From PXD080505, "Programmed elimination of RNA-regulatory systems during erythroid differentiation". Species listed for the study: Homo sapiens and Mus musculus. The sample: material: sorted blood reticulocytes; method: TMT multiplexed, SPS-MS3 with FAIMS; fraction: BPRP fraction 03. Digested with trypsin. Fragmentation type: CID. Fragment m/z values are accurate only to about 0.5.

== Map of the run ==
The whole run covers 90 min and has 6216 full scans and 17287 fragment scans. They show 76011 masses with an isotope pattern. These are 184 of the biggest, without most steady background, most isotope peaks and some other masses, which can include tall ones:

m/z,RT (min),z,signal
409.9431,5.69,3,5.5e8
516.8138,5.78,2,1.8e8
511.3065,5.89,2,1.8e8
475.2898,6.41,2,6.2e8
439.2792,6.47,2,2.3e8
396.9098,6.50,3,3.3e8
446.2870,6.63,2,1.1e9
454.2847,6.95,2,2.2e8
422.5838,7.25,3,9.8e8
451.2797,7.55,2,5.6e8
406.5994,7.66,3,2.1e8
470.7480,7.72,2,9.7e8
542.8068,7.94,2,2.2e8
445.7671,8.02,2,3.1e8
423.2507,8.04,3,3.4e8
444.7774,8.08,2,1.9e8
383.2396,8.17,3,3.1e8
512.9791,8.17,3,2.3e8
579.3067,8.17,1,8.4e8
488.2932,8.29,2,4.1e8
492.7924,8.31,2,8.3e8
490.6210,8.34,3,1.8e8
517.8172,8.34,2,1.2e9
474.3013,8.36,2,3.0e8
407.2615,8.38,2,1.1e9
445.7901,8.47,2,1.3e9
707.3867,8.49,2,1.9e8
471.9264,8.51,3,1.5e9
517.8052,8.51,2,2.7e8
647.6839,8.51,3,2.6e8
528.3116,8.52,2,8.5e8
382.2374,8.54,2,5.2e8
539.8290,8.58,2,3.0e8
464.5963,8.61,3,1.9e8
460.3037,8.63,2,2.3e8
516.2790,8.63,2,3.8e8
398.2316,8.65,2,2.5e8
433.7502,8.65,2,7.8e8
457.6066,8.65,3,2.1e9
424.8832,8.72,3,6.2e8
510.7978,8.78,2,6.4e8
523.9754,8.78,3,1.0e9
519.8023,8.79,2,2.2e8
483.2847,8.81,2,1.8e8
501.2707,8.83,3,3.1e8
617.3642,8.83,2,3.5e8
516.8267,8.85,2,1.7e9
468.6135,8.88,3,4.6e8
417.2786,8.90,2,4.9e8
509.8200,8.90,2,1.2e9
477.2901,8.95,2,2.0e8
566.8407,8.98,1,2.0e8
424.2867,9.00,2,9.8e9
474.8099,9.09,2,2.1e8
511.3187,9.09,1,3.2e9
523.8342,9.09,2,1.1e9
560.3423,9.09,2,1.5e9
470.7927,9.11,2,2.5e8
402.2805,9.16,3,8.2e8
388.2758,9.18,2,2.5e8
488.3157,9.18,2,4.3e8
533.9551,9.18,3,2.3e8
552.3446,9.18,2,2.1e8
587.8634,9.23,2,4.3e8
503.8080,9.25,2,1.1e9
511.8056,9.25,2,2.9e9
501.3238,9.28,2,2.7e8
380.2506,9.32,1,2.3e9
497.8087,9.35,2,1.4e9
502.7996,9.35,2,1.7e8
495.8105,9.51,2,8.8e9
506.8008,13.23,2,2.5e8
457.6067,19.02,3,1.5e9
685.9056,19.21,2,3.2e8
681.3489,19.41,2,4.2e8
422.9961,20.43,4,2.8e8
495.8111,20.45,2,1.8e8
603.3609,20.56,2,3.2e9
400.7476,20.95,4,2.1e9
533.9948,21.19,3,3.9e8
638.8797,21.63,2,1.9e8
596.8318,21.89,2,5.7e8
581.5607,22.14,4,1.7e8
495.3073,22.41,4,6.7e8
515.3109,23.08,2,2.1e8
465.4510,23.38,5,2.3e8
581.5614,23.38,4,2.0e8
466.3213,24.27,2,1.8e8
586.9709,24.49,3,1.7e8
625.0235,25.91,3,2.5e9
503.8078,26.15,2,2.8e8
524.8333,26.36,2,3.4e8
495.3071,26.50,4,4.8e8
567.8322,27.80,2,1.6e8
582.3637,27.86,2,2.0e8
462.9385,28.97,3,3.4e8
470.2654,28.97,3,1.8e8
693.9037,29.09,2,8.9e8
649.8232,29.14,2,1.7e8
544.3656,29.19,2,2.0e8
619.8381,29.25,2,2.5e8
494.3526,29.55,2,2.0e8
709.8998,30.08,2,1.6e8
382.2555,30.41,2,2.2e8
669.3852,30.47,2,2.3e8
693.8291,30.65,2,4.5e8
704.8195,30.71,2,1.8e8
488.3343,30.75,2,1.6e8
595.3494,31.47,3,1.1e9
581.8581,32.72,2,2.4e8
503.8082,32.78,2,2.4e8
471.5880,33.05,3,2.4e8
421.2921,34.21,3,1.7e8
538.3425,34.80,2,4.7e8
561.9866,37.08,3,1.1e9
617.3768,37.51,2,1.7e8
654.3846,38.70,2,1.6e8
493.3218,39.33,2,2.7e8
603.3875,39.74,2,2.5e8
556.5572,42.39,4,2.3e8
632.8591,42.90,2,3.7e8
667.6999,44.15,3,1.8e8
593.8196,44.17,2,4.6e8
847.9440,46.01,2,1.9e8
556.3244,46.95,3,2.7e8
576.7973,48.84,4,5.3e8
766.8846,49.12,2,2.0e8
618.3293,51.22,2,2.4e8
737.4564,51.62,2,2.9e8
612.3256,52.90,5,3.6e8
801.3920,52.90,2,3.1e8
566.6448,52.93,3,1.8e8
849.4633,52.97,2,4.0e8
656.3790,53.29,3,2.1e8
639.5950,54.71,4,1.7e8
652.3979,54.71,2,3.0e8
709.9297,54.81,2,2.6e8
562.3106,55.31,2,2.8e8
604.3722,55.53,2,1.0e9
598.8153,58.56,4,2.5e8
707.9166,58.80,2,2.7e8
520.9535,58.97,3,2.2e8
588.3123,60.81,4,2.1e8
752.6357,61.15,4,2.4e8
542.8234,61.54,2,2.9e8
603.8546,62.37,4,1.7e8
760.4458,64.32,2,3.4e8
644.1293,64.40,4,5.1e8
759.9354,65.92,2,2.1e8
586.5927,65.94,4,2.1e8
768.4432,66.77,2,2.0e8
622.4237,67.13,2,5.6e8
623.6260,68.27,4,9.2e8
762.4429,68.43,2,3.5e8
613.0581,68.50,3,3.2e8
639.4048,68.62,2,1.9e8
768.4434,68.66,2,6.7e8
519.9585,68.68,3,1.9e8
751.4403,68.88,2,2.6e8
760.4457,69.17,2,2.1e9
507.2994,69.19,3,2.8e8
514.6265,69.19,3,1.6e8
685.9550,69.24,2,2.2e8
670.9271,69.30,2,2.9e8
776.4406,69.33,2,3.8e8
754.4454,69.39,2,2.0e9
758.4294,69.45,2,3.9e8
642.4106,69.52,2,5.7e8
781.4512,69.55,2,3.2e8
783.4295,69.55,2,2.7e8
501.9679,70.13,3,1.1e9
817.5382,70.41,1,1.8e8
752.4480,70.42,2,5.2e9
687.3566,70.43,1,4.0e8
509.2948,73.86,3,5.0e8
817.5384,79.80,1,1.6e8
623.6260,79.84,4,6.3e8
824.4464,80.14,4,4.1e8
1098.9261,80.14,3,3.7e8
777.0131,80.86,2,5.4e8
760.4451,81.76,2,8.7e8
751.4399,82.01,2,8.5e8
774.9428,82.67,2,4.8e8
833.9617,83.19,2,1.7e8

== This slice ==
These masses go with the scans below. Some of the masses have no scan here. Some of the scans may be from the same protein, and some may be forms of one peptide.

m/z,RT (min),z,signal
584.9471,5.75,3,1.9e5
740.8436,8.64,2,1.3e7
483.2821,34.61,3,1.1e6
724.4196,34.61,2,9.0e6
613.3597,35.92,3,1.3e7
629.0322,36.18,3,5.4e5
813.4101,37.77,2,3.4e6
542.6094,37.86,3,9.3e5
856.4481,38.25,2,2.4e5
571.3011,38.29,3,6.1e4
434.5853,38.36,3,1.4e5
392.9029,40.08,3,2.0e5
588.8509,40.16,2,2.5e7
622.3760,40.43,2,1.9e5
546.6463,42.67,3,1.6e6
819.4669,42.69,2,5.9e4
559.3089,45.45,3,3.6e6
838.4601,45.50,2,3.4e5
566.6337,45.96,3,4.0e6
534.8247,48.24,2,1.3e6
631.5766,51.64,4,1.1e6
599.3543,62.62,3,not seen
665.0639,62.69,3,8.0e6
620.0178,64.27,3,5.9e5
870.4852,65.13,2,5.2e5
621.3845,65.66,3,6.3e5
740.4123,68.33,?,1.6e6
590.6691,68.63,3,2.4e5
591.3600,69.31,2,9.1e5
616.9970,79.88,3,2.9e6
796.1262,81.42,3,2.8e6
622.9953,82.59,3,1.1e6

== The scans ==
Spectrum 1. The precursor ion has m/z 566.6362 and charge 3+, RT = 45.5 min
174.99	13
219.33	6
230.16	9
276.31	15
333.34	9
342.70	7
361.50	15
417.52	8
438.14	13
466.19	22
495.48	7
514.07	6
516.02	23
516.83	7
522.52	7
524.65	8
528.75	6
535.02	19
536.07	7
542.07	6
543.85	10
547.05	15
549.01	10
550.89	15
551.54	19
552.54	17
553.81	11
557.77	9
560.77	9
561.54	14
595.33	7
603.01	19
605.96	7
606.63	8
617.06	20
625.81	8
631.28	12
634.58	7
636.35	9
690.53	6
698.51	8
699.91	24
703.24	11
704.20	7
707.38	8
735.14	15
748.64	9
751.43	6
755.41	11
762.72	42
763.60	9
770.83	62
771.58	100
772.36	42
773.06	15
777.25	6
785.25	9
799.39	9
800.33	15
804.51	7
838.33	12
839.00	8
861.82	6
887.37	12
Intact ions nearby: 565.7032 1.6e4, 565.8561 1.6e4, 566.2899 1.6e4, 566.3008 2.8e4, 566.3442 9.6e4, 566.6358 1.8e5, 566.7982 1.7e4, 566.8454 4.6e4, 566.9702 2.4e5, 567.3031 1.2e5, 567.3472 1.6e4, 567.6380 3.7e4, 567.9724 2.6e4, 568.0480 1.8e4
Fragment annotation: none made
Match: no peptide assigned

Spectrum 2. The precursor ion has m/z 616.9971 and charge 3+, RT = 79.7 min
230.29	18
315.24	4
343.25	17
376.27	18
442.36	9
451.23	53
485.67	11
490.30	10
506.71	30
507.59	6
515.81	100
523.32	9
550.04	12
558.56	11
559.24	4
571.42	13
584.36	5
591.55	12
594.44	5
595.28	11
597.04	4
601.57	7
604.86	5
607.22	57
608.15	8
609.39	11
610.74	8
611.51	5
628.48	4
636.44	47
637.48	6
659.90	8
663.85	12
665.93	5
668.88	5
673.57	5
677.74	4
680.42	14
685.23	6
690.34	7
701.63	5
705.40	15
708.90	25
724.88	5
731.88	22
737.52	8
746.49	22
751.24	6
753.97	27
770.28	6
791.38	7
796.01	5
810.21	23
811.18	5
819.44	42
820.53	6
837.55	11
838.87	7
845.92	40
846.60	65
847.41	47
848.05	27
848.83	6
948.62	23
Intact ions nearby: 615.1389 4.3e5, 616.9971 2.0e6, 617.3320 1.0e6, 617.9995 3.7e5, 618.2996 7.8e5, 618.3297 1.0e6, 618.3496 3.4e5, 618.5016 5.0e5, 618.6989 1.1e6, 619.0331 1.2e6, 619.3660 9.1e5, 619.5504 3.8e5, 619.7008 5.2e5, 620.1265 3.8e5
Fragment annotation: none made
Match: unassigned

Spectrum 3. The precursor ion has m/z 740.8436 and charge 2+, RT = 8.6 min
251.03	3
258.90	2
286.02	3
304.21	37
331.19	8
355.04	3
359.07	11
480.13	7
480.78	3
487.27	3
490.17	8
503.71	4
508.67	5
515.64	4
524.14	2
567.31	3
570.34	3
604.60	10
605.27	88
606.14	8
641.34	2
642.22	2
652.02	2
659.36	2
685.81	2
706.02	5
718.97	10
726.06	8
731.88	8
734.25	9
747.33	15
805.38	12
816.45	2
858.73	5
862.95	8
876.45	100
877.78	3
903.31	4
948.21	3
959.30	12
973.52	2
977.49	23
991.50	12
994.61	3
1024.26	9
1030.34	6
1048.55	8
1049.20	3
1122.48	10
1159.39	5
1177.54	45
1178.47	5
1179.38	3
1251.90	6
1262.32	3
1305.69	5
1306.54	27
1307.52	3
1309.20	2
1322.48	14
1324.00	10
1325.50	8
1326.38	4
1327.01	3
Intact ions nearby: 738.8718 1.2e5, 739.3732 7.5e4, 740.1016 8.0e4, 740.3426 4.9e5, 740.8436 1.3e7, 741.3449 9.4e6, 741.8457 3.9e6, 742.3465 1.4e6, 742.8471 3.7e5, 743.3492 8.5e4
Fragment annotation: 304.21 = y2 +ER, 747.33 = y7, 876.45 = y8 +E, 991.50 = y9 +D, 1122.48 = y10 +M, 490.17 = b2 +[+229.1629]-EM, 734.25 = b4 +DE, 805.38 = b5 +A, 977.49 = b7 +AT, 1048.55 = b8 +A, 1177.54 = b9 +E, 1306.54 = b10 +E, 659.36 = y6-17, 973.52 = y9-18, 959.30 = b7-18, 331.19 = a1, 605.27 = y5 or b3, 731.88 = precursor-18^2, 1178.47 = b9 13C, 1307.52 = b10 13C
Match: [+229.1629]-EMDEAATAEER [99%]
Protein: Eukaryotic translation initiation factor 4 gamma 1 (Eif4g1, Q6NZJ6)

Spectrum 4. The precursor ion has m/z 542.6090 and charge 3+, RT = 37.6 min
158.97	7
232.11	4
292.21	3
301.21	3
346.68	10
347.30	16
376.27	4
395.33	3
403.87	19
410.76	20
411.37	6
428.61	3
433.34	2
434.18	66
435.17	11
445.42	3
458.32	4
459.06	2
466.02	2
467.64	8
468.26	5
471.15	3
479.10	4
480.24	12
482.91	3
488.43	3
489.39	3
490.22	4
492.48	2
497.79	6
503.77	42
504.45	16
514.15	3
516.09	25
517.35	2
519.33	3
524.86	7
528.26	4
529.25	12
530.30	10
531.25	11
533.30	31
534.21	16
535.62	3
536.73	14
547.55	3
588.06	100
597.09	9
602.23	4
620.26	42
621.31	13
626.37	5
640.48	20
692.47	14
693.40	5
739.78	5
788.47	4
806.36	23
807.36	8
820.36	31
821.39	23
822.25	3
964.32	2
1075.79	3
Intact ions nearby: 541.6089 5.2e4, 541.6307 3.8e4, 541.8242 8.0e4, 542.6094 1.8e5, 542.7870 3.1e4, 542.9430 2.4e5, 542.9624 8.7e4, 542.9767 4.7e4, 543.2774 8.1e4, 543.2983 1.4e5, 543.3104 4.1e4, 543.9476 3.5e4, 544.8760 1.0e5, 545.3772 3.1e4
Fragment annotation: 232.11 = y2 +GR, 347.30 = y3 +D, 434.18 = y4 +S, 533.30 = y5 +V, 620.26 = y6 +S, 806.36 = y7 +W, 403.87 = y7^2, 467.64 = y8^2 +Q, 458.32 = b2 +[+229.1629]-VE, 529.25 = b3 +A, 692.47 = b4 +Y, 346.68 = b4^2, 820.36 = b5 +Q, 410.76 = b5^2, 503.77 = b6^2 +W, 597.09 = b8^2 +SV, 516.09 = y5-17, 588.06 = b8-18^2, 301.21 = a1, 640.48 = b9^2 or y11-18^2, 536.73 = precursor-18^3, 158.97 = imm. W, 435.17 = y4 13C, 621.31 = y6 13C, 693.40 = b4 13C, 807.36 = y7 13C
Match: [+229.1629]-VEAYQWSVSDGR [99%]
Protein: Phospholipase A-2-activating protein (Plaa, P27612)

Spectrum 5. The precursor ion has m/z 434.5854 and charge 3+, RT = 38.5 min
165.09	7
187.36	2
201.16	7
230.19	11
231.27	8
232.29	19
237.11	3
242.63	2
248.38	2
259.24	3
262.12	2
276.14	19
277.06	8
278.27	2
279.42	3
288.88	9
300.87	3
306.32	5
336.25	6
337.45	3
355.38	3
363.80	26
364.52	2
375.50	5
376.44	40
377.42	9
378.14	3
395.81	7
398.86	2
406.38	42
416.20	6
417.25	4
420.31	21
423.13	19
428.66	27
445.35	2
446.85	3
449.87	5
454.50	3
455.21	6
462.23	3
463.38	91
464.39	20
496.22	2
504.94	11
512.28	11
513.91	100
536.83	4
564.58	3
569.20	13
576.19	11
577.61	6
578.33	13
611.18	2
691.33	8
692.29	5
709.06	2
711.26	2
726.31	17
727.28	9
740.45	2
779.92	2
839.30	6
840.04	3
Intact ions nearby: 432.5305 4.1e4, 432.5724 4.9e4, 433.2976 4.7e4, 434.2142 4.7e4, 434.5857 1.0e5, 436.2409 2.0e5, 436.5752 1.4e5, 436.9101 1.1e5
Fragment annotation: 376.44 = y1 +K[+229.1629], 463.38 = y2 +S, 232.29 = y2^2, 576.19 = y3 +I, 288.88 = y3^2, 691.33 = y4 +D, 395.81 = y5^2 +V, 513.91 = y7^2 +VH, 578.33 = y8^2 +Q, 276.14 = b2 +FQ, 512.28 = b4 +VH, 306.32 = b5^2 +V, 726.31 = b6 +D, 363.80 = b6^2, 839.30 = b7 +I, 420.31 = b7^2, 445.35 = y2-18, 504.94 = y7-18^2, 428.66 = precursor-18^3, 377.42 = y1 13C, 727.28 = b6 13C
Match: FQVHVDISK[+229.1629] [99%]
Protein: N-myc-interactor (Nmi, O35309)

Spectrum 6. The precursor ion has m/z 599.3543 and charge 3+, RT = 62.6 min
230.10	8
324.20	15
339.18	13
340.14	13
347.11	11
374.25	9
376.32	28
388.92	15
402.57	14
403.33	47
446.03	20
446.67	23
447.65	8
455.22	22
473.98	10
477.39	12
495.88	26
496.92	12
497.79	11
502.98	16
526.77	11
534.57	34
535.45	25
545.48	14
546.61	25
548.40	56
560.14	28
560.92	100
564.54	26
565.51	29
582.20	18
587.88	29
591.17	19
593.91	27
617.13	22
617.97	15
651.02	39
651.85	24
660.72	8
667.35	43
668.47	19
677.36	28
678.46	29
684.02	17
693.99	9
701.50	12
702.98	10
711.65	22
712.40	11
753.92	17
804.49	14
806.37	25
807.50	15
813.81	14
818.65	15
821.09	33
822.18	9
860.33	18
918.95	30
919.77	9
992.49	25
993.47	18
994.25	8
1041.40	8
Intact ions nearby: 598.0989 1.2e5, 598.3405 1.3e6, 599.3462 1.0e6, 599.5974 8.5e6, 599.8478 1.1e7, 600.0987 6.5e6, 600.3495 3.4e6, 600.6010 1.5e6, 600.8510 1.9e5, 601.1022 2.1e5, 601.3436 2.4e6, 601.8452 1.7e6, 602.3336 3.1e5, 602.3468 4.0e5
Fragment annotation: 376.32 = y1 +K[+229.1629], 477.39 = y2 +T, 677.36 = y4 +LS, 339.18 = y4^2, 806.37 = y5 +E, 992.49 = y6 +W, 565.51 = y7^2 +H, 667.35 = b4, 804.49 = b5 +H, 495.88 = b6^2 +W, 230.10 = y2-18^2, 668.47 = b4 13C, 807.50 = y5 13C, 993.47 = y6 13C
Match: [+229.1629]-VPQIHWELSTK[+229.1629] [99%]
Protein: AarF domain-containing protein kinase 1 (Adck1, Q9D0L4)

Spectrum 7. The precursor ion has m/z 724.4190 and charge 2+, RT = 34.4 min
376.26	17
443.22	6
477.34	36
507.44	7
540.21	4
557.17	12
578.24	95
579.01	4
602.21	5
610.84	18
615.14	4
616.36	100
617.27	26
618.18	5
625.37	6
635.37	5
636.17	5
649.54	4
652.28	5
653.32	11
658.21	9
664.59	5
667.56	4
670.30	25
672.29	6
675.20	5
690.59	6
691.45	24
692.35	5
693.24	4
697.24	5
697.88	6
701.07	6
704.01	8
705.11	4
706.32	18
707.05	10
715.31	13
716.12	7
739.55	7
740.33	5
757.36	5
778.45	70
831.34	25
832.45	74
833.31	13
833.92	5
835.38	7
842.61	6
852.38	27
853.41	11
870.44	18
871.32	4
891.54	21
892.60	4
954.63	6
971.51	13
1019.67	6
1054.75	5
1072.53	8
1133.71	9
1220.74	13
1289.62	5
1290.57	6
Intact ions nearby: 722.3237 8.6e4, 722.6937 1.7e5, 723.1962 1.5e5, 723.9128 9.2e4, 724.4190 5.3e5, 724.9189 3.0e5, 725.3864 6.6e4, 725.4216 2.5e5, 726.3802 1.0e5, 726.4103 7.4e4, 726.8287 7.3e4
Fragment annotation: 376.26 = y1 +K[+229.1629], 477.34 = y2 +T, 578.24 = y3 +T, 691.45 = y4 +I, 778.45 = y5 +S, 891.54 = y6 +L, 1019.67 = y7 +Q, 1133.71 = y8 +N, 1220.74 = y9 +S, 610.84 = y9^2, 667.56 = y10^2 +I, 557.17 = b5, 670.30 = b6 +L, 757.36 = b7 +S, 870.44 = b8 +I, 971.51 = b9 +T, 1072.53 = b10 +T, 540.21 = b5-17, 652.28 = b6-18, 653.32 = b6-17, 852.38 = b8-18, 715.31 = precursor-18^2, 692.35 = y4 13C, 871.32 = b8 13C, 892.60 = y6 13C
Match: NISNQLSITTK[+229.1629] [99%]
Protein: Secernin-3 (Scrn3, Q3TMH2)

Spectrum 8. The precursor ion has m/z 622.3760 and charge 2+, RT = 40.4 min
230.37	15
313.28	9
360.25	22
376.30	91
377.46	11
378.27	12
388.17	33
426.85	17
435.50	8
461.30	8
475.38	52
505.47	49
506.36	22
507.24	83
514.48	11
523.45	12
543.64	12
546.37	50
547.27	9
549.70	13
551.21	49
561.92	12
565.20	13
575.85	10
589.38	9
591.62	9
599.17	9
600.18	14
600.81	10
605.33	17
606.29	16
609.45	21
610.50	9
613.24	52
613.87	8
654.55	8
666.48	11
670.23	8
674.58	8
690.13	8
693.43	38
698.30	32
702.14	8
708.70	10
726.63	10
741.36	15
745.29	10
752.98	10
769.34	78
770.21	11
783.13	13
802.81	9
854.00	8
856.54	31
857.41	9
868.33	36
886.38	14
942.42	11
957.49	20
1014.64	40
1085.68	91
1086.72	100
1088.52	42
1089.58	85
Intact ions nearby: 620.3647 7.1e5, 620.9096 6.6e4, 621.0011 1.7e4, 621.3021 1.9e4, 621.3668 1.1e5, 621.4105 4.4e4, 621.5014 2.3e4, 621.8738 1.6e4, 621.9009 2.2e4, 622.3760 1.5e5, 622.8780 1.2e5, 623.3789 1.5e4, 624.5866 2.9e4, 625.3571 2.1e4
Fragment annotation: 376.30 = y1 +K[+229.1629], 475.38 = y2 +V, 546.37 = y3 +A, 693.43 = y4 +F, 856.54 = y5 +Y, 957.49 = y6 +T, 388.17 = b2 +[+229.1629]-GT, 551.21 = b3 +Y, 698.30 = b4 +F, 769.34 = b5 +A, 868.33 = b6 +V, 360.25 = a2, 670.23 = a4, 741.36 = a5, 613.24 = precursor-18^2, 377.46 = y1 13C, 547.27 = y3 13C, 770.21 = b5 13C, 857.41 = y5 13C
Match: [+229.1629]-GTYFAVK[+229.1629] [99%]
Protein: Protein mono-ADP-ribosyltransferase PARP14 (Parp14, Q2EMV9)

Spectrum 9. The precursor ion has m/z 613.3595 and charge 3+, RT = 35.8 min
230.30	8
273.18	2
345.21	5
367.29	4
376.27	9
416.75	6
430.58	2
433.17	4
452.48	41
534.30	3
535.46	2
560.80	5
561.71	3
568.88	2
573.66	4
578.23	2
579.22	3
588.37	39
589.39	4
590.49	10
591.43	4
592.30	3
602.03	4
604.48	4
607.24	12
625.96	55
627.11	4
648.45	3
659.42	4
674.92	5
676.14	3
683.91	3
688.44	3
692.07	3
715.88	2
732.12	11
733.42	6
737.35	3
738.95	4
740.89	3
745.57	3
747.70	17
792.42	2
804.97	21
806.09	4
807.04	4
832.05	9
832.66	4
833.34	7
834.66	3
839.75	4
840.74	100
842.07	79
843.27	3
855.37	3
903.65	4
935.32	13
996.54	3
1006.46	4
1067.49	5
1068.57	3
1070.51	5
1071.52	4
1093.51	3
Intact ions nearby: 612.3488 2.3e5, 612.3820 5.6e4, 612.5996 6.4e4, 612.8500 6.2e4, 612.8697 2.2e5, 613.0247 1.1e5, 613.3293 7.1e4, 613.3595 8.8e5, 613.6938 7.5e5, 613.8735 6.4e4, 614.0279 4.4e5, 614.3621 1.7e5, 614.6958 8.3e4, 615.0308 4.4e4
Fragment annotation: 376.27 = y1 +K[+229.1629], 832.66 = y3 +VK[+229.1629], 903.65 = y4 +A, 452.48 = y4^2, 590.49 = y6^2 +FE, 625.96 = y7^2 +A, 747.70 = y9^2 +QD, 345.21 = b1 +[+229.1629]-D, 588.37 = b3 +QD, 659.42 = b4 +A, 935.32 = b6 +FE, 1006.46 = b7 +A, 732.12 = b9^2 +VK[+229.1629], 589.39 = b3 13C
Match: [+229.1629]-DQDAFEAVK[+229.1629]K[+229.1629] [99%]
Protein: Structural maintenance of chromosomes protein 2 (Smc2, Q8CG48)

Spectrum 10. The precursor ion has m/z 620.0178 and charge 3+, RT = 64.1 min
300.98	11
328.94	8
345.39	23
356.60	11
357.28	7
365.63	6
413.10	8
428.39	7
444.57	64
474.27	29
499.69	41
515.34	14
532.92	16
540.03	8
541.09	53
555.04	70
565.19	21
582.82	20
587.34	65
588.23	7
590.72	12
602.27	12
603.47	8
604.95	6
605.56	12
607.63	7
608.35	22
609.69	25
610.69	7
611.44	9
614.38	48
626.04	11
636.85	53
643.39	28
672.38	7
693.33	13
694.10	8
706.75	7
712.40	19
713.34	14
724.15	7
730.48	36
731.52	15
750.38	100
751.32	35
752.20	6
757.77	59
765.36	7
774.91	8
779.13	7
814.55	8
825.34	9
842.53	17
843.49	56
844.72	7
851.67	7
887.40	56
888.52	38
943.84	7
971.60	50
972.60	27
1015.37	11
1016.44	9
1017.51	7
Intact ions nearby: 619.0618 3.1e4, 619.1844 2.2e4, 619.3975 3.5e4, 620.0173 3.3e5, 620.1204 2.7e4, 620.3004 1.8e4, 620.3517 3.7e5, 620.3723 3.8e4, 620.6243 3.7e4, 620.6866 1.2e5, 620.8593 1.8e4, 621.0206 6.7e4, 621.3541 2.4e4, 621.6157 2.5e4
Fragment annotation: 474.27 = y4, 587.34 = y5 +L, 750.38 = y6 +Y, 887.40 = y7 +H, 444.57 = y7^2, 565.19 = y9^2 +LQ, 608.35 = y10^2 +S, 672.38 = y11^2 +Q, 765.36 = y13^2 +VS, 428.39 = b2 +[+229.1629]-VV, 515.34 = b3 +S, 643.39 = b4 +Q, 730.48 = b5 +S, 843.49 = b6 +L, 971.60 = b7 +Q, 555.04 = b8^2 +H, 636.85 = b9^2 +Y, 693.33 = b10^2 +L, 757.77 = b11^2 +E, 842.53 = b13^2 +LG, 712.40 = b5-18, 614.38 = precursor-18^3, 588.23 = y5 13C, 731.52 = b5 13C, 751.32 = y6 13C, 888.52 = y7 13C, 972.60 = b7 13C
Match: [+229.1629]-VVSQSLQHYLELGR [99%]
Protein: Ubiquitin conjugation factor E4 B (Ube4b, Q9ES00)

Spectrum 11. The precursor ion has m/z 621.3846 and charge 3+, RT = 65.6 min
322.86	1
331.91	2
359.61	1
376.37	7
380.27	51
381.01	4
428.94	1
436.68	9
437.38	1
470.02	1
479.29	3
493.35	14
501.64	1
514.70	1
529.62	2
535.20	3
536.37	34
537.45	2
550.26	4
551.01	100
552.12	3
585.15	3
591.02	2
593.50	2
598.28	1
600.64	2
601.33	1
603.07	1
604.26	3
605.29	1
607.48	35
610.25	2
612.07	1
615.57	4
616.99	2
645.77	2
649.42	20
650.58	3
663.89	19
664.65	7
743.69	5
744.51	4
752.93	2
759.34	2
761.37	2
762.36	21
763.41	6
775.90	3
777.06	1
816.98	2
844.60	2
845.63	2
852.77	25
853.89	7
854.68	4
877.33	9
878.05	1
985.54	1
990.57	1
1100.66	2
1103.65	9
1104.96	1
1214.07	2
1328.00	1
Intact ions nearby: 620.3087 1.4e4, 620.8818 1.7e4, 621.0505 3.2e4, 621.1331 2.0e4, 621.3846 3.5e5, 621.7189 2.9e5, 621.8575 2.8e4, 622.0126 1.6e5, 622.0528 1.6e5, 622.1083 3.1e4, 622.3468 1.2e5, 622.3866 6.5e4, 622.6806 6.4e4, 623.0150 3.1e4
Fragment annotation: 376.37 = y1 +K[+229.1629], 536.37 = y2 +C[+57.0215], 649.42 = y3 +I, 762.36 = y4 +I, 877.33 = y5 +D, 1103.65 = y7 +II, 610.25 = y8^2 +D, 380.27 = b3^2 +[+229.1629]-K[+229.1629]GD, 436.68 = b4^2 +I, 493.35 = b5^2 +I, 551.01 = b6^2 +D, 607.48 = b7^2 +I, 663.89 = b8^2 +I, 615.57 = precursor-18^3, 537.45 = y2 13C, 650.58 = y3 13C, 763.41 = y4 13C
Match: [+229.1629]-K[+229.1629]GDIIDIIC[+57.0215]K[+229.1629] [99%]
Protein: SAM domain-containing protein SAMSN-1 (Samsn1, P57725)

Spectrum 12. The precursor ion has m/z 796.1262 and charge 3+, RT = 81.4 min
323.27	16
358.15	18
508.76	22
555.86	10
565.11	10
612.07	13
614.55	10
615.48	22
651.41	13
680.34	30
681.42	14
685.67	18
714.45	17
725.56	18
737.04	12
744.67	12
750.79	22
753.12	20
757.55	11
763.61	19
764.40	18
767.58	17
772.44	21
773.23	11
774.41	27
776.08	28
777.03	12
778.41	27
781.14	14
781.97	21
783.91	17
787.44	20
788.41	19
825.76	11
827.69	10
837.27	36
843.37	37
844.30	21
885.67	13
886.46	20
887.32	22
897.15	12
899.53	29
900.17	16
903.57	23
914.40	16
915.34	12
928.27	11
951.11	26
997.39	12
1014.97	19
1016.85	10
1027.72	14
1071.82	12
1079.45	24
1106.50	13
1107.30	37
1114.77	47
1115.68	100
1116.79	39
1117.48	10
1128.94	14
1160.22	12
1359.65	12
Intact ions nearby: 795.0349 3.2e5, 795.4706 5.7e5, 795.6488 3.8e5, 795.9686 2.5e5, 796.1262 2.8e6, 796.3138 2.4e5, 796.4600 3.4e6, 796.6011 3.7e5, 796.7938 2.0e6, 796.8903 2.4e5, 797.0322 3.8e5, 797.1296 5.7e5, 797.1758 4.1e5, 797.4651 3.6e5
Fragment annotation: 323.27 = y3^2 +LK[+229.1629]R, 774.41 = y4 +E, 903.57 = y5 +E, 1359.65 = y9, 680.34 = y9^2, 737.04 = y10^2 +I, 772.44 = y11^2 +A, 837.27 = y12^2 +E, 951.11 = y14^2 +EV, 1014.97 = y15^2 +Q, 358.15 = b1 +[+229.1629]-Q, 615.48 = b3 +QE, 714.45 = b4 +V, 843.37 = b5 +E, 914.40 = b6 +A, 1027.72 = b7 +I, 565.11 = b8^2 +T, 928.27 = b14^2, 1106.50 = b15^2 +K[+229.1629], 757.55 = y4-17, 555.86 = b8-18^2, 844.30 = b5 13C
Match: [+229.1629]-QQEVEAITLELEELK[+229.1629]R [99%]
Protein: Structural maintenance of chromosomes protein 2 (Smc2, Q8CG48)

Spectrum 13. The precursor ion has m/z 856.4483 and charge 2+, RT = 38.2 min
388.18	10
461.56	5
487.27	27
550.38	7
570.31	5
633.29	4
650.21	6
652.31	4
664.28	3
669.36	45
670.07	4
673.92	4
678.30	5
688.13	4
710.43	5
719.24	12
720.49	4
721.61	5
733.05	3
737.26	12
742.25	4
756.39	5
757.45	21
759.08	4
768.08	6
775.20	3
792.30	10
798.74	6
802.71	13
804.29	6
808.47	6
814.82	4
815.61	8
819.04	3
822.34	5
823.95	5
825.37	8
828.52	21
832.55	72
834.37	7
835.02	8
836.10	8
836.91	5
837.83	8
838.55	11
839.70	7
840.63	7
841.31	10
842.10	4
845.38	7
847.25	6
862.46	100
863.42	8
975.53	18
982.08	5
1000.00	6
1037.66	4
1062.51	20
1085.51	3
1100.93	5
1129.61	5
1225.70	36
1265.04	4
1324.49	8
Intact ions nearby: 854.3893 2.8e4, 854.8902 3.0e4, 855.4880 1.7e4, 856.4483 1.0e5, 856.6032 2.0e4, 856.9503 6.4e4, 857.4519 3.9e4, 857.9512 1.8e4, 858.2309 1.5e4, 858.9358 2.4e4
Fragment annotation: 550.38 = y3 +SSK[+229.1629], 664.28 = y4 +N, 862.46 = y6 +PT, 975.53 = y7 +I, 1062.51 = y8 +S, 1225.70 = y9 +Y, 1324.49 = y10 +V, 388.18 = b3 +NC[+57.0215]L, 487.27 = b4 +V, 650.21 = b5 +Y, 737.26 = b6 +S, 845.38 = y6-17, 633.29 = b5-17, 719.24 = b6-18, 832.55 = b7-18, 863.42 = y6 13C
Match: NC[+57.0215]LVYSIPTNSSK[+229.1629] [99%]
Protein: Centromere/kinetochore protein zw10 homolog (Zw10, O54692)

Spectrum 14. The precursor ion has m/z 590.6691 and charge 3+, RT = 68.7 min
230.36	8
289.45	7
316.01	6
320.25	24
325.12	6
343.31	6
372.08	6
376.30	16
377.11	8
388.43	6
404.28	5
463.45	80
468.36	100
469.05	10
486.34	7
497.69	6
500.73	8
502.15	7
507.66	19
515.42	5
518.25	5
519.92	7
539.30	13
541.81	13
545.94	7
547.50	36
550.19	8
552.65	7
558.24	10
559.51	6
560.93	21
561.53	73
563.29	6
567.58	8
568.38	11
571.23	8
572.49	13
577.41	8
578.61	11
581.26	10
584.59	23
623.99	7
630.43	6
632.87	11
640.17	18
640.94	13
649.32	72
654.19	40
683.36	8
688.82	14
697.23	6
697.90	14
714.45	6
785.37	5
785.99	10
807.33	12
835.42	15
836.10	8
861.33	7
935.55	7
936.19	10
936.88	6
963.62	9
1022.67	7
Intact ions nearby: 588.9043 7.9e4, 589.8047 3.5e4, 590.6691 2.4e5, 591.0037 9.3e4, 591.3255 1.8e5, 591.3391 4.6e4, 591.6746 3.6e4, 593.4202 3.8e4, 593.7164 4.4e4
Fragment annotation: 376.30 = y1 +K[+229.1629], 463.45 = y2 +S, 649.32 = y3 +W, 325.12 = y3^2, 835.42 = y4 +W, 963.62 = y5 +Q, 714.45 = y9^2, 343.31 = b1 +[+229.1629]-L, 577.41 = b3 +PH, 807.33 = b5 +MV, 404.28 = b5^2, 935.55 = b6 +Q, 468.36 = b6^2, 561.53 = b7^2 +W, 654.19 = b8^2 +W, 697.90 = b9^2 +S, 688.82 = b9-18^2, 584.59 = precursor-18^3
Match: [+229.1629]-LPHMVQWWSK[+229.1629] [99%]
Protein: 7-methylguanosine phosphate-specific 5'-nucleotidase (Nt5c3b, Q3UFY7)

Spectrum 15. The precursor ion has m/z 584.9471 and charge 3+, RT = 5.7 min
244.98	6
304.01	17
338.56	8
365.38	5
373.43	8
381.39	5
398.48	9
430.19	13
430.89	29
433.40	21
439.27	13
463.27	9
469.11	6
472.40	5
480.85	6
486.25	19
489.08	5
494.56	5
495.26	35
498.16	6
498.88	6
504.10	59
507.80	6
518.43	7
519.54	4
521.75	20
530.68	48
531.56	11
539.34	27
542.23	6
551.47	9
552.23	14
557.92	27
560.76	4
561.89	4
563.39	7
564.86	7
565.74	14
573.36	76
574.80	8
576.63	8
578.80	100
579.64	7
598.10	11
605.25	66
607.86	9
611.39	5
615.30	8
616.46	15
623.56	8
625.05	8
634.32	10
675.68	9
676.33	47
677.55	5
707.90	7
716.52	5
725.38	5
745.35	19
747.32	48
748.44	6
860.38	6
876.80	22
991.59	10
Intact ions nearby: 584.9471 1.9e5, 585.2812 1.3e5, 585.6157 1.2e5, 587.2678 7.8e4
Relative to scan 3, the neutral mass is about 272.15 Da heavier. The peaks in common include scan 3's y2, y7 and y9.
Fragment annotation: 304.01 = y2 +ER, 433.40 = y3 +E, 605.25 = y5 +TA, 676.33 = y6 +A, 338.56 = y6^2, 747.32 = y7 +A, 991.59 = y9 +DE, 634.32 = y11^2 +EM[+15.9949], 486.25 = b2 +QK[+229.1629], 615.30 = b3 +E, 539.34 = b7^2, 574.80 = b8^2 +A, 725.38 = b11^2 +TAE, 745.35 = b4-17, 860.38 = b5-17, 565.74 = b8-18^2, 616.46 = b9-18^2, 504.10 = y4 or b6^2, 578.80 = precursor-18^3, 748.44 = y7 13C
Match: QK[+229.1629]EM[+15.9949]DEAATAEER [99%]
Protein: Eukaryotic translation initiation factor 4 gamma 1 (Eif4g1, Q6NZJ6)

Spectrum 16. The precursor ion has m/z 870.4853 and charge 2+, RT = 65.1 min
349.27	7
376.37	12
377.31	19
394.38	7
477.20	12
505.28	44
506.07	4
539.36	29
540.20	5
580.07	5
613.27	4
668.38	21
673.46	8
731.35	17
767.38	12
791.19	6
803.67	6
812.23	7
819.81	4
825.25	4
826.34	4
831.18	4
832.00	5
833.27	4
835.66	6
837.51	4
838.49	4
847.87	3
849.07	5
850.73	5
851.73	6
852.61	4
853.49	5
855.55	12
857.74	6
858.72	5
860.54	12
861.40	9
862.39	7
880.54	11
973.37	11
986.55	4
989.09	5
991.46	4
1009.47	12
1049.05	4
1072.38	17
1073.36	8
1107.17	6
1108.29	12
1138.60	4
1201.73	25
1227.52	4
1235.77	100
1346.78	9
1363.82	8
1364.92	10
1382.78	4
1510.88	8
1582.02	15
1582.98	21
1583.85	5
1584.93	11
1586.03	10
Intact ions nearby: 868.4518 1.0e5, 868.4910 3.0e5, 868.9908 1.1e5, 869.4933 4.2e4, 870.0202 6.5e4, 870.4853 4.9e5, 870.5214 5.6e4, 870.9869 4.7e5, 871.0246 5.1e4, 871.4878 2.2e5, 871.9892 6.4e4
Fragment annotation: 376.37 = y1 +K[+229.1629], 539.36 = y2 +Y, 668.38 = y3 +E, 767.38 = y4 +V, 880.54 = y5 +L, 1009.47 = y6 +E, 1138.60 = y7 +E, 1235.77 = y8 +P, 1363.82 = y9 +Q, 377.31 = b1 +[+229.1629]-F, 505.28 = b2 +Q, 731.35 = b4 +PE, 860.54 = b5 +E, 973.37 = b6 +L, 1072.38 = b7 +V, 1201.73 = b8 +E, 1364.92 = b9 +Y, 991.46 = y6-18, 673.46 = y9-18^2, 349.27 = a1, 477.20 = a2, 1346.78 = b9-18 or y9-17, 540.20 = y2 13C, 1073.36 = b7 13C
Match: [+229.1629]-FQPEELVEYK[+229.1629] [99%]
Protein: Nucleoside diphosphate kinase A (Nme1, P15532)

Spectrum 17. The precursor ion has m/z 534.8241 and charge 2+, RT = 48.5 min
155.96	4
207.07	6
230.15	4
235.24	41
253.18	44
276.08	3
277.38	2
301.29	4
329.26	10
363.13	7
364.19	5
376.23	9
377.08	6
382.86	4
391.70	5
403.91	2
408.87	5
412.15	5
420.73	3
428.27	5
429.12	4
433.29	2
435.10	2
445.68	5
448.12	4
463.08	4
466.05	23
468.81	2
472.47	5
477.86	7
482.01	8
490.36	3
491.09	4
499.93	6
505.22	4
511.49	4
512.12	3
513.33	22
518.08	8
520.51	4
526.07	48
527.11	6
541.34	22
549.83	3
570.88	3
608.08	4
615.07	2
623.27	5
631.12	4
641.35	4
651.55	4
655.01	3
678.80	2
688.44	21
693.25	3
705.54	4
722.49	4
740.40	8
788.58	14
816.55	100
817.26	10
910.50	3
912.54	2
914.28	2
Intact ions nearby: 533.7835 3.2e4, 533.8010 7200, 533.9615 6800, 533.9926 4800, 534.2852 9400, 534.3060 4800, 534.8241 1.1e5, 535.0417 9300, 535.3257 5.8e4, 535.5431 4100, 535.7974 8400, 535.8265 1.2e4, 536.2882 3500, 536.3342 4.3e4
Fragment annotation: 253.18 = y2 +PH, 641.35 = y5 +IFQ, 740.40 = y6 +V, 329.26 = b1 +[+229.1629]-V, 428.27 = b2 +V, 541.34 = b3 +I, 688.44 = b4 +F, 816.55 = b5 +Q, 235.24 = y2-18, 363.13 = y3-18, 301.29 = a1, 513.33 = a3, 788.58 = a5, 526.07 = precursor-18^2
Match: [+229.1629]-VVIFQPH [99%]
Protein: Protein mono-ADP-ribosyltransferase PARP14 (Parp14, Q2EMV9)

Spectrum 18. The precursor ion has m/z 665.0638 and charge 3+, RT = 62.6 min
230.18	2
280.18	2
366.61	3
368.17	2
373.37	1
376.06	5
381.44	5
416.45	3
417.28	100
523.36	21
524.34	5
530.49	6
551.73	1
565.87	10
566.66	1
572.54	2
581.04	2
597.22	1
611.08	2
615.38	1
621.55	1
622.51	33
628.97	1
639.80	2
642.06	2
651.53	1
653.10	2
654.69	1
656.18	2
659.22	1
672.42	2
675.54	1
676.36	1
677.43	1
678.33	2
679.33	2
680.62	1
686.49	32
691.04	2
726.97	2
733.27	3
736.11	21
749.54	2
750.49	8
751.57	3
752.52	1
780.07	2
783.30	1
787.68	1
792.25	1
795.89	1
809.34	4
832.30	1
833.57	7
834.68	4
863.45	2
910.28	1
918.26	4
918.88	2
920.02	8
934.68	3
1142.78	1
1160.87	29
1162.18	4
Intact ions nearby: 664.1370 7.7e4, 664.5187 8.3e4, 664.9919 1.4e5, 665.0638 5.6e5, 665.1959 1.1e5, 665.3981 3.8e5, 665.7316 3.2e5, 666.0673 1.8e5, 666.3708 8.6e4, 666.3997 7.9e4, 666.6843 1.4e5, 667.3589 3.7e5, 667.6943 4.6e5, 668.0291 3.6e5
Fragment annotation: 523.36 = y2 +FK[+229.1629], 622.51 = y3 +V, 750.49 = y4 +Q, 934.68 = y6 +AL, 1160.87 = y8 +PE, 833.57 = b3 +[+229.1629]-K[+229.1629]MD, 417.28 = b3^2, 530.49 = b5^2 +PE, 565.87 = b6^2 +A, 686.49 = b8^2 +LQ, 736.11 = b9^2 +V, 726.97 = b9-18^2, 524.34 = y2 13C, 751.57 = y4 13C, 834.68 = b3 13C
Match: [+229.1629]-K[+229.1629]MDPEALQVFK[+229.1629] [99%]
Protein: Ankyrin repeat and SOCS box protein 1 (Asb1, Q9WV74)

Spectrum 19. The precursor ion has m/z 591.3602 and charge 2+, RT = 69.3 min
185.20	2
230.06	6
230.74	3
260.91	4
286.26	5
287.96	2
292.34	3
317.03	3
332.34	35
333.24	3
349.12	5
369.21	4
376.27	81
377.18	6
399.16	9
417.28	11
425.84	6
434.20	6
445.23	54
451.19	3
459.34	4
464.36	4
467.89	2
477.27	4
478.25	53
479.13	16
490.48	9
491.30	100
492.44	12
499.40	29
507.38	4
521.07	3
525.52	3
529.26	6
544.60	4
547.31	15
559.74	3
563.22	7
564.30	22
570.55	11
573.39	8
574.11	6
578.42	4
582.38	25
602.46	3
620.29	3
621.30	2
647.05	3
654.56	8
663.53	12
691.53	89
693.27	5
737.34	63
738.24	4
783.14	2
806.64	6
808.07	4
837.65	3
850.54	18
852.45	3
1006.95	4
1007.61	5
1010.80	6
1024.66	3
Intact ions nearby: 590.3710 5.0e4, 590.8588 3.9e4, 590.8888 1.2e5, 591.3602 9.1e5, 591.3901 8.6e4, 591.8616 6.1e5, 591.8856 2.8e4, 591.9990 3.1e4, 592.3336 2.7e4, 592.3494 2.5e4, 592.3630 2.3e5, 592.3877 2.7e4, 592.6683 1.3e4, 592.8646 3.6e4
Fragment annotation: 376.27 = y1 +K[+229.1629], 491.30 = y2 +D, 737.34 = y4 +FV, 369.21 = y4^2, 850.54 = y5 +L, 425.84 = y5^2, 499.40 = y6^2 +F, 185.20 = b2 +AI, 332.34 = b3 +F, 445.23 = b4 +L, 691.53 = b6 +FV, 573.39 = y3-17, 490.48 = y6-18^2, 564.30 = a5, 547.31 = y7-18^2 or y7-17^2, 582.38 = precursor-18^2, 377.18 = y1 13C, 492.44 = y2 13C, 738.24 = y4 13C
Match: AIFLFVDK[+229.1629] [95%]
Protein: Gamma-aminobutyric acid receptor-associated protein-like 2 (Gabarapl2, P60521)

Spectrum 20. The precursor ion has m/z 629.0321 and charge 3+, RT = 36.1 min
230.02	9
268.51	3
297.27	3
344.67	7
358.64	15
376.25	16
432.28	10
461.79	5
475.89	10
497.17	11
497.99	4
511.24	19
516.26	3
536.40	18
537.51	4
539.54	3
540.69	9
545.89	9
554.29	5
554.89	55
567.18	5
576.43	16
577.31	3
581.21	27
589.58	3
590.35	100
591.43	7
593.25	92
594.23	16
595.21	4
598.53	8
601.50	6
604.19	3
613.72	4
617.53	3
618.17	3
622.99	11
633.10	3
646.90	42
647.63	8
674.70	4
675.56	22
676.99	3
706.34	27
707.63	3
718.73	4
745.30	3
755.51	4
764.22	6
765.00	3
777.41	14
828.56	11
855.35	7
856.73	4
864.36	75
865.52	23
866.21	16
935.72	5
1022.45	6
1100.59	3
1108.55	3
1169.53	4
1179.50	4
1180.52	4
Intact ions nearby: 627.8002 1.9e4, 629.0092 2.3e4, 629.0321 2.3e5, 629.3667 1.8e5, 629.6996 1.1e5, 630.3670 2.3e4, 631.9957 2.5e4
Fragment annotation: 376.25 = y1 +K[+229.1629], 536.40 = y2 +C[+57.0215], 593.25 = y3 +G, 297.27 = y3^2, 706.34 = y4 +I, 777.41 = y5 +A, 864.36 = y6 +S, 1022.45 = y8 +SA, 1169.53 = y9 +F, 358.64 = b2^2 +[+229.1629]-K[+229.1629]E, 432.28 = b3^2 +F, 475.89 = b4^2 +S, 511.24 = b5^2 +A, 1108.55 = b6 +S, 554.89 = b6^2, 1179.50 = b7 +A, 590.35 = b7^2, 646.90 = b8^2 +I, 675.56 = b9^2 +G, 755.51 = b10^2 +C[+57.0215], 576.43 = y9-18^2, 545.89 = b6-18^2, 581.21 = b7-18^2, 622.99 = precursor-18^3, 537.51 = y2 13C, 594.23 = y3 13C, 865.52 = y6 13C
Match: [+229.1629]-K[+229.1629]EFSASAIGC[+57.0215]K[+229.1629] [99%]
Protein: Kelch-like protein 25 (Klhl25, Q8R2P1)

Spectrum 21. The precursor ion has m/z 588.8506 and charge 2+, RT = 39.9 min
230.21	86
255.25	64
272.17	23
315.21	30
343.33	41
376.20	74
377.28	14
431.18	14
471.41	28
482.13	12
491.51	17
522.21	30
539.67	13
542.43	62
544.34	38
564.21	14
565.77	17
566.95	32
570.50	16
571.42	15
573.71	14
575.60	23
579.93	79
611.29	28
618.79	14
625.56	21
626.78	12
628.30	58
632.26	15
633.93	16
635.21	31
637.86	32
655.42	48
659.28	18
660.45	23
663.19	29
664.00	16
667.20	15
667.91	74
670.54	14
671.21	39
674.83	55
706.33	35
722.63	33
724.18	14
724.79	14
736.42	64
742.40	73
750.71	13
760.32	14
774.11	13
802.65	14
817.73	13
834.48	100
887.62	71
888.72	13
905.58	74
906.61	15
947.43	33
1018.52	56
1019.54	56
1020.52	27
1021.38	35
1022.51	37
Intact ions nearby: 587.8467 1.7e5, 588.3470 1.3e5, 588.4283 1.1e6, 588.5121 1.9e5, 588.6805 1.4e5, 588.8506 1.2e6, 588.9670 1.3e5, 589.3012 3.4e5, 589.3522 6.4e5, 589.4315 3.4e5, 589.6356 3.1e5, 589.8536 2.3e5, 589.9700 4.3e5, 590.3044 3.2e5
Fragment annotation: 272.17 = y2 +PR, 522.21 = y4 +SY, 635.21 = y5 +L, 706.33 = y6 +A, 834.48 = y7 +Q, 343.33 = b1 +[+229.1629]-L, 471.41 = b2 +Q, 542.43 = b3 +A, 655.42 = b4 +L, 742.40 = b5 +S, 905.58 = b6 +Y, 315.21 = a1, 579.93 = precursor-18^2, 906.61 = b6 13C
Match: [+229.1629]-LQALSYPR [99%]
Protein: Isoform 2 of Butyrophilin-like protein 10 (Btnl10, Q9JK39-2)

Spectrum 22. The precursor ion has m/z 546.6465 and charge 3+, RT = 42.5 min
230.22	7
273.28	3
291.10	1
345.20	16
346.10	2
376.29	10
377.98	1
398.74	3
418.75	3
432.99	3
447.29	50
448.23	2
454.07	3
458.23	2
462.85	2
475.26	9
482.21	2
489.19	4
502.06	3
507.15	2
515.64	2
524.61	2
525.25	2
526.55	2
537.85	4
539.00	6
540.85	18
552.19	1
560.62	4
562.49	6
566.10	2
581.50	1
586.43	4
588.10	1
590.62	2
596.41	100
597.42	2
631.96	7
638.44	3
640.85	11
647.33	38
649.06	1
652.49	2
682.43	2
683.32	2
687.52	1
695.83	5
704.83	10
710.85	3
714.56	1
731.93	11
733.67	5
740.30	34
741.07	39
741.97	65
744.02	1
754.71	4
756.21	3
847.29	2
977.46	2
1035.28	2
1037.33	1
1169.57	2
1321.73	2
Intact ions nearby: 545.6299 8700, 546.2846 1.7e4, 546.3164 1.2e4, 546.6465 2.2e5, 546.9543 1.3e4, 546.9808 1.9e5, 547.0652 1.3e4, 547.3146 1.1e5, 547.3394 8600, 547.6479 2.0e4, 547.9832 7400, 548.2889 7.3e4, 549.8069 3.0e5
Fragment annotation: 376.29 = y1 +K[+229.1629], 447.29 = y2 +A, 398.74 = y5^2 +LVD[+21.9819], 462.85 = y6^2 +Q, 647.33 = y9^2 +LQQ, 345.20 = b1 +[+229.1629]-D, 586.43 = b3 +LQ, 596.41 = b8^2, 631.96 = b9^2 +A, 638.44 = y9-18^2, 540.85 = precursor-18^3, 448.23 = y2 13C
Match: [+229.1629]-DLQQQLVDAK[+229.1629] + a sodium ion in place of a proton (+21.982 Da) (site open) [90%]
Protein: Alpha-taxilin (Txlna, Q6PAM1)

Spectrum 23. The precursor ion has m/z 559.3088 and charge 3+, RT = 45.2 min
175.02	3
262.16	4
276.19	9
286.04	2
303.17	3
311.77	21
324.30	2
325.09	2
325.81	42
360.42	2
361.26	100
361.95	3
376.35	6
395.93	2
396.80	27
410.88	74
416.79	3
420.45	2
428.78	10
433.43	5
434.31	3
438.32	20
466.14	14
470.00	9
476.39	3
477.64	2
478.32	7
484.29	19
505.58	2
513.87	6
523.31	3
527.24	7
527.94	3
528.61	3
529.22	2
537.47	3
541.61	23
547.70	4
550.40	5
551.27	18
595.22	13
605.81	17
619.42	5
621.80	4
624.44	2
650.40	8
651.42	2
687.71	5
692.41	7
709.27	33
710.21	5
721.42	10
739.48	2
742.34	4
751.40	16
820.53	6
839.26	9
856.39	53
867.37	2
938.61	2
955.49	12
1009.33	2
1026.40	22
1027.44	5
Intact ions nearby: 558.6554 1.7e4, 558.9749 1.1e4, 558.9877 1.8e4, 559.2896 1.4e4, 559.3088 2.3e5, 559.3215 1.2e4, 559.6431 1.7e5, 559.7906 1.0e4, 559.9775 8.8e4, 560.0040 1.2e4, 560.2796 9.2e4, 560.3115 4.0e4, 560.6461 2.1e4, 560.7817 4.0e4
Fragment annotation: 175.02 = y1 +R, 303.17 = y2 +Q, 466.14 = y3 +Y, 595.22 = y4 +E, 709.27 = y5 +N, 856.39 = y6 +F, 428.78 = y6^2, 955.49 = y7 +V, 478.32 = y7^2, 1026.40 = y8 +A, 513.87 = y8^2, 438.32 = b2 +[+229.1629]-AH, 551.27 = b3 +L, 276.19 = b3^2, 650.40 = b4 +V, 325.81 = b4^2, 721.42 = b5 +A, 361.26 = b5^2, 820.53 = b6 +V, 410.88 = b6^2, 484.29 = b7^2 +F, 541.61 = b8^2 +N, 605.81 = b9^2 +E, 751.40 = b11^2 +YQ, 523.31 = a3, 651.42 = b4 13C, 710.21 = y5 13C, 1027.44 = y8 13C
Match: [+229.1629]-AHLVAVFNEYQR [99%]
Protein: Annexin A11 (Anxa11, P97384)

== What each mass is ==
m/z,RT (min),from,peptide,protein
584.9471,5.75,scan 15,QK[+229.1629]EM[+15.9949]DEAATAEER,Eif4g1
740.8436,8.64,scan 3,[+229.1629]-EMDEAATAEER,Eif4g1
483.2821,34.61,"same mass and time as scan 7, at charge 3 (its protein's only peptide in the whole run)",NISNQLSITTK[+229.1629],Scrn3 (rests on one peptide)
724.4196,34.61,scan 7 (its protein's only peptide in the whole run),NISNQLSITTK[+229.1629],Scrn3 (rests on one peptide)
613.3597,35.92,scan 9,[+229.1629]-DQDAFEAVK[+229.1629]K[+229.1629],Smc2
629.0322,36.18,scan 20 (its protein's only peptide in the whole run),[+229.1629]-K[+229.1629]EFSASAIGC[+57.0215]K[+229.1629],Klhl25 (rests on one peptide)
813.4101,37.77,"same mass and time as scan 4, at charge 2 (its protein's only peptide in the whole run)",[+229.1629]-VEAYQWSVSDGR,Plaa (rests on one peptide)
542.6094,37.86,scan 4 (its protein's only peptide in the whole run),[+229.1629]-VEAYQWSVSDGR,Plaa (rests on one peptide)
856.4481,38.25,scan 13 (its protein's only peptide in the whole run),NC[+57.0215]LVYSIPTNSSK[+229.1629],Zw10 (rests on one peptide)
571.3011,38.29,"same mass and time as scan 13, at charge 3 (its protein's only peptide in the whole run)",NC[+57.0215]LVYSIPTNSSK[+229.1629],Zw10 (rests on one peptide)
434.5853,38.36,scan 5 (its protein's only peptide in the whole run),FQVHVDISK[+229.1629],Nmi (rests on one peptide)
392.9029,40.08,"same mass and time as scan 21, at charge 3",[+229.1629]-LQALSYPR,Btnl10
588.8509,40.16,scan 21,[+229.1629]-LQALSYPR,Btnl10
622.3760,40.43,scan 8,[+229.1629]-GTYFAVK[+229.1629],Parp14
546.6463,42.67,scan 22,"[+229.1629]-DLQQQLVDAK[+229.1629] plus a sodium ion in place of a proton (+21.982 Da), site not determined",Txlna
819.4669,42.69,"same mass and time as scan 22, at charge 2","[+229.1629]-DLQQQLVDAK[+229.1629] plus a sodium ion in place of a proton (+21.982 Da), site not determined",Txlna
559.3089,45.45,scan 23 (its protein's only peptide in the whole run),[+229.1629]-AHLVAVFNEYQR,Anxa11 (rests on one peptide)
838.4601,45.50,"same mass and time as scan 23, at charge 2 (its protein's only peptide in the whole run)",[+229.1629]-AHLVAVFNEYQR,Anxa11 (rests on one peptide)
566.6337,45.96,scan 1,not assigned,-
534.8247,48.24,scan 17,[+229.1629]-VVIFQPH,Parp14
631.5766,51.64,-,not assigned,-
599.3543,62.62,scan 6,[+229.1629]-VPQIHWELSTK[+229.1629],Adck1
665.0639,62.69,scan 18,[+229.1629]-K[+229.1629]MDPEALQVFK[+229.1629],Asb1
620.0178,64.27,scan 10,[+229.1629]-VVSQSLQHYLELGR,Ube4b
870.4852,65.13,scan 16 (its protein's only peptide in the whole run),[+229.1629]-FQPEELVEYK[+229.1629],Nme1 (rests on one peptide)
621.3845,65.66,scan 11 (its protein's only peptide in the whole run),[+229.1629]-K[+229.1629]GDIIDIIC[+57.0215]K[+229.1629],Samsn1 (rests on one peptide)
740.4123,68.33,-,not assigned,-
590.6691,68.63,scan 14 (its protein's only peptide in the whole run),[+229.1629]-LPHMVQWWSK[+229.1629],Nt5c3b (rests on one peptide)
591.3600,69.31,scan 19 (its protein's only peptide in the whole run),AIFLFVDK[+229.1629],Gabarapl2 (rests on one peptide)
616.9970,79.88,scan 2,not assigned,-
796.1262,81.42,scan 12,[+229.1629]-QQEVEAITLELEELK[+229.1629]R,Smc2
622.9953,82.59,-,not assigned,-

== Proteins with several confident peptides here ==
- Scans 3 and 15: 2 peptides of Eukaryotic translation initiation factor 4 gamma 1 (Eif4g1, Q6NZJ6). These scans cover residues 869-881 of its 1600 residues.
- Scans 8 and 17: 2 peptides of Protein mono-ADP-ribosyltransferase PARP14 (Parp14, Q2EMV9). These scans cover residues 1379-1385 and 1728-1734 of its 1817 residues.
- Scans 9 and 12: 2 peptides of Structural maintenance of chromosomes protein 2 (Smc2, Q8CG48). These scans cover residues 447-456 and 816-831 of its 1191 residues.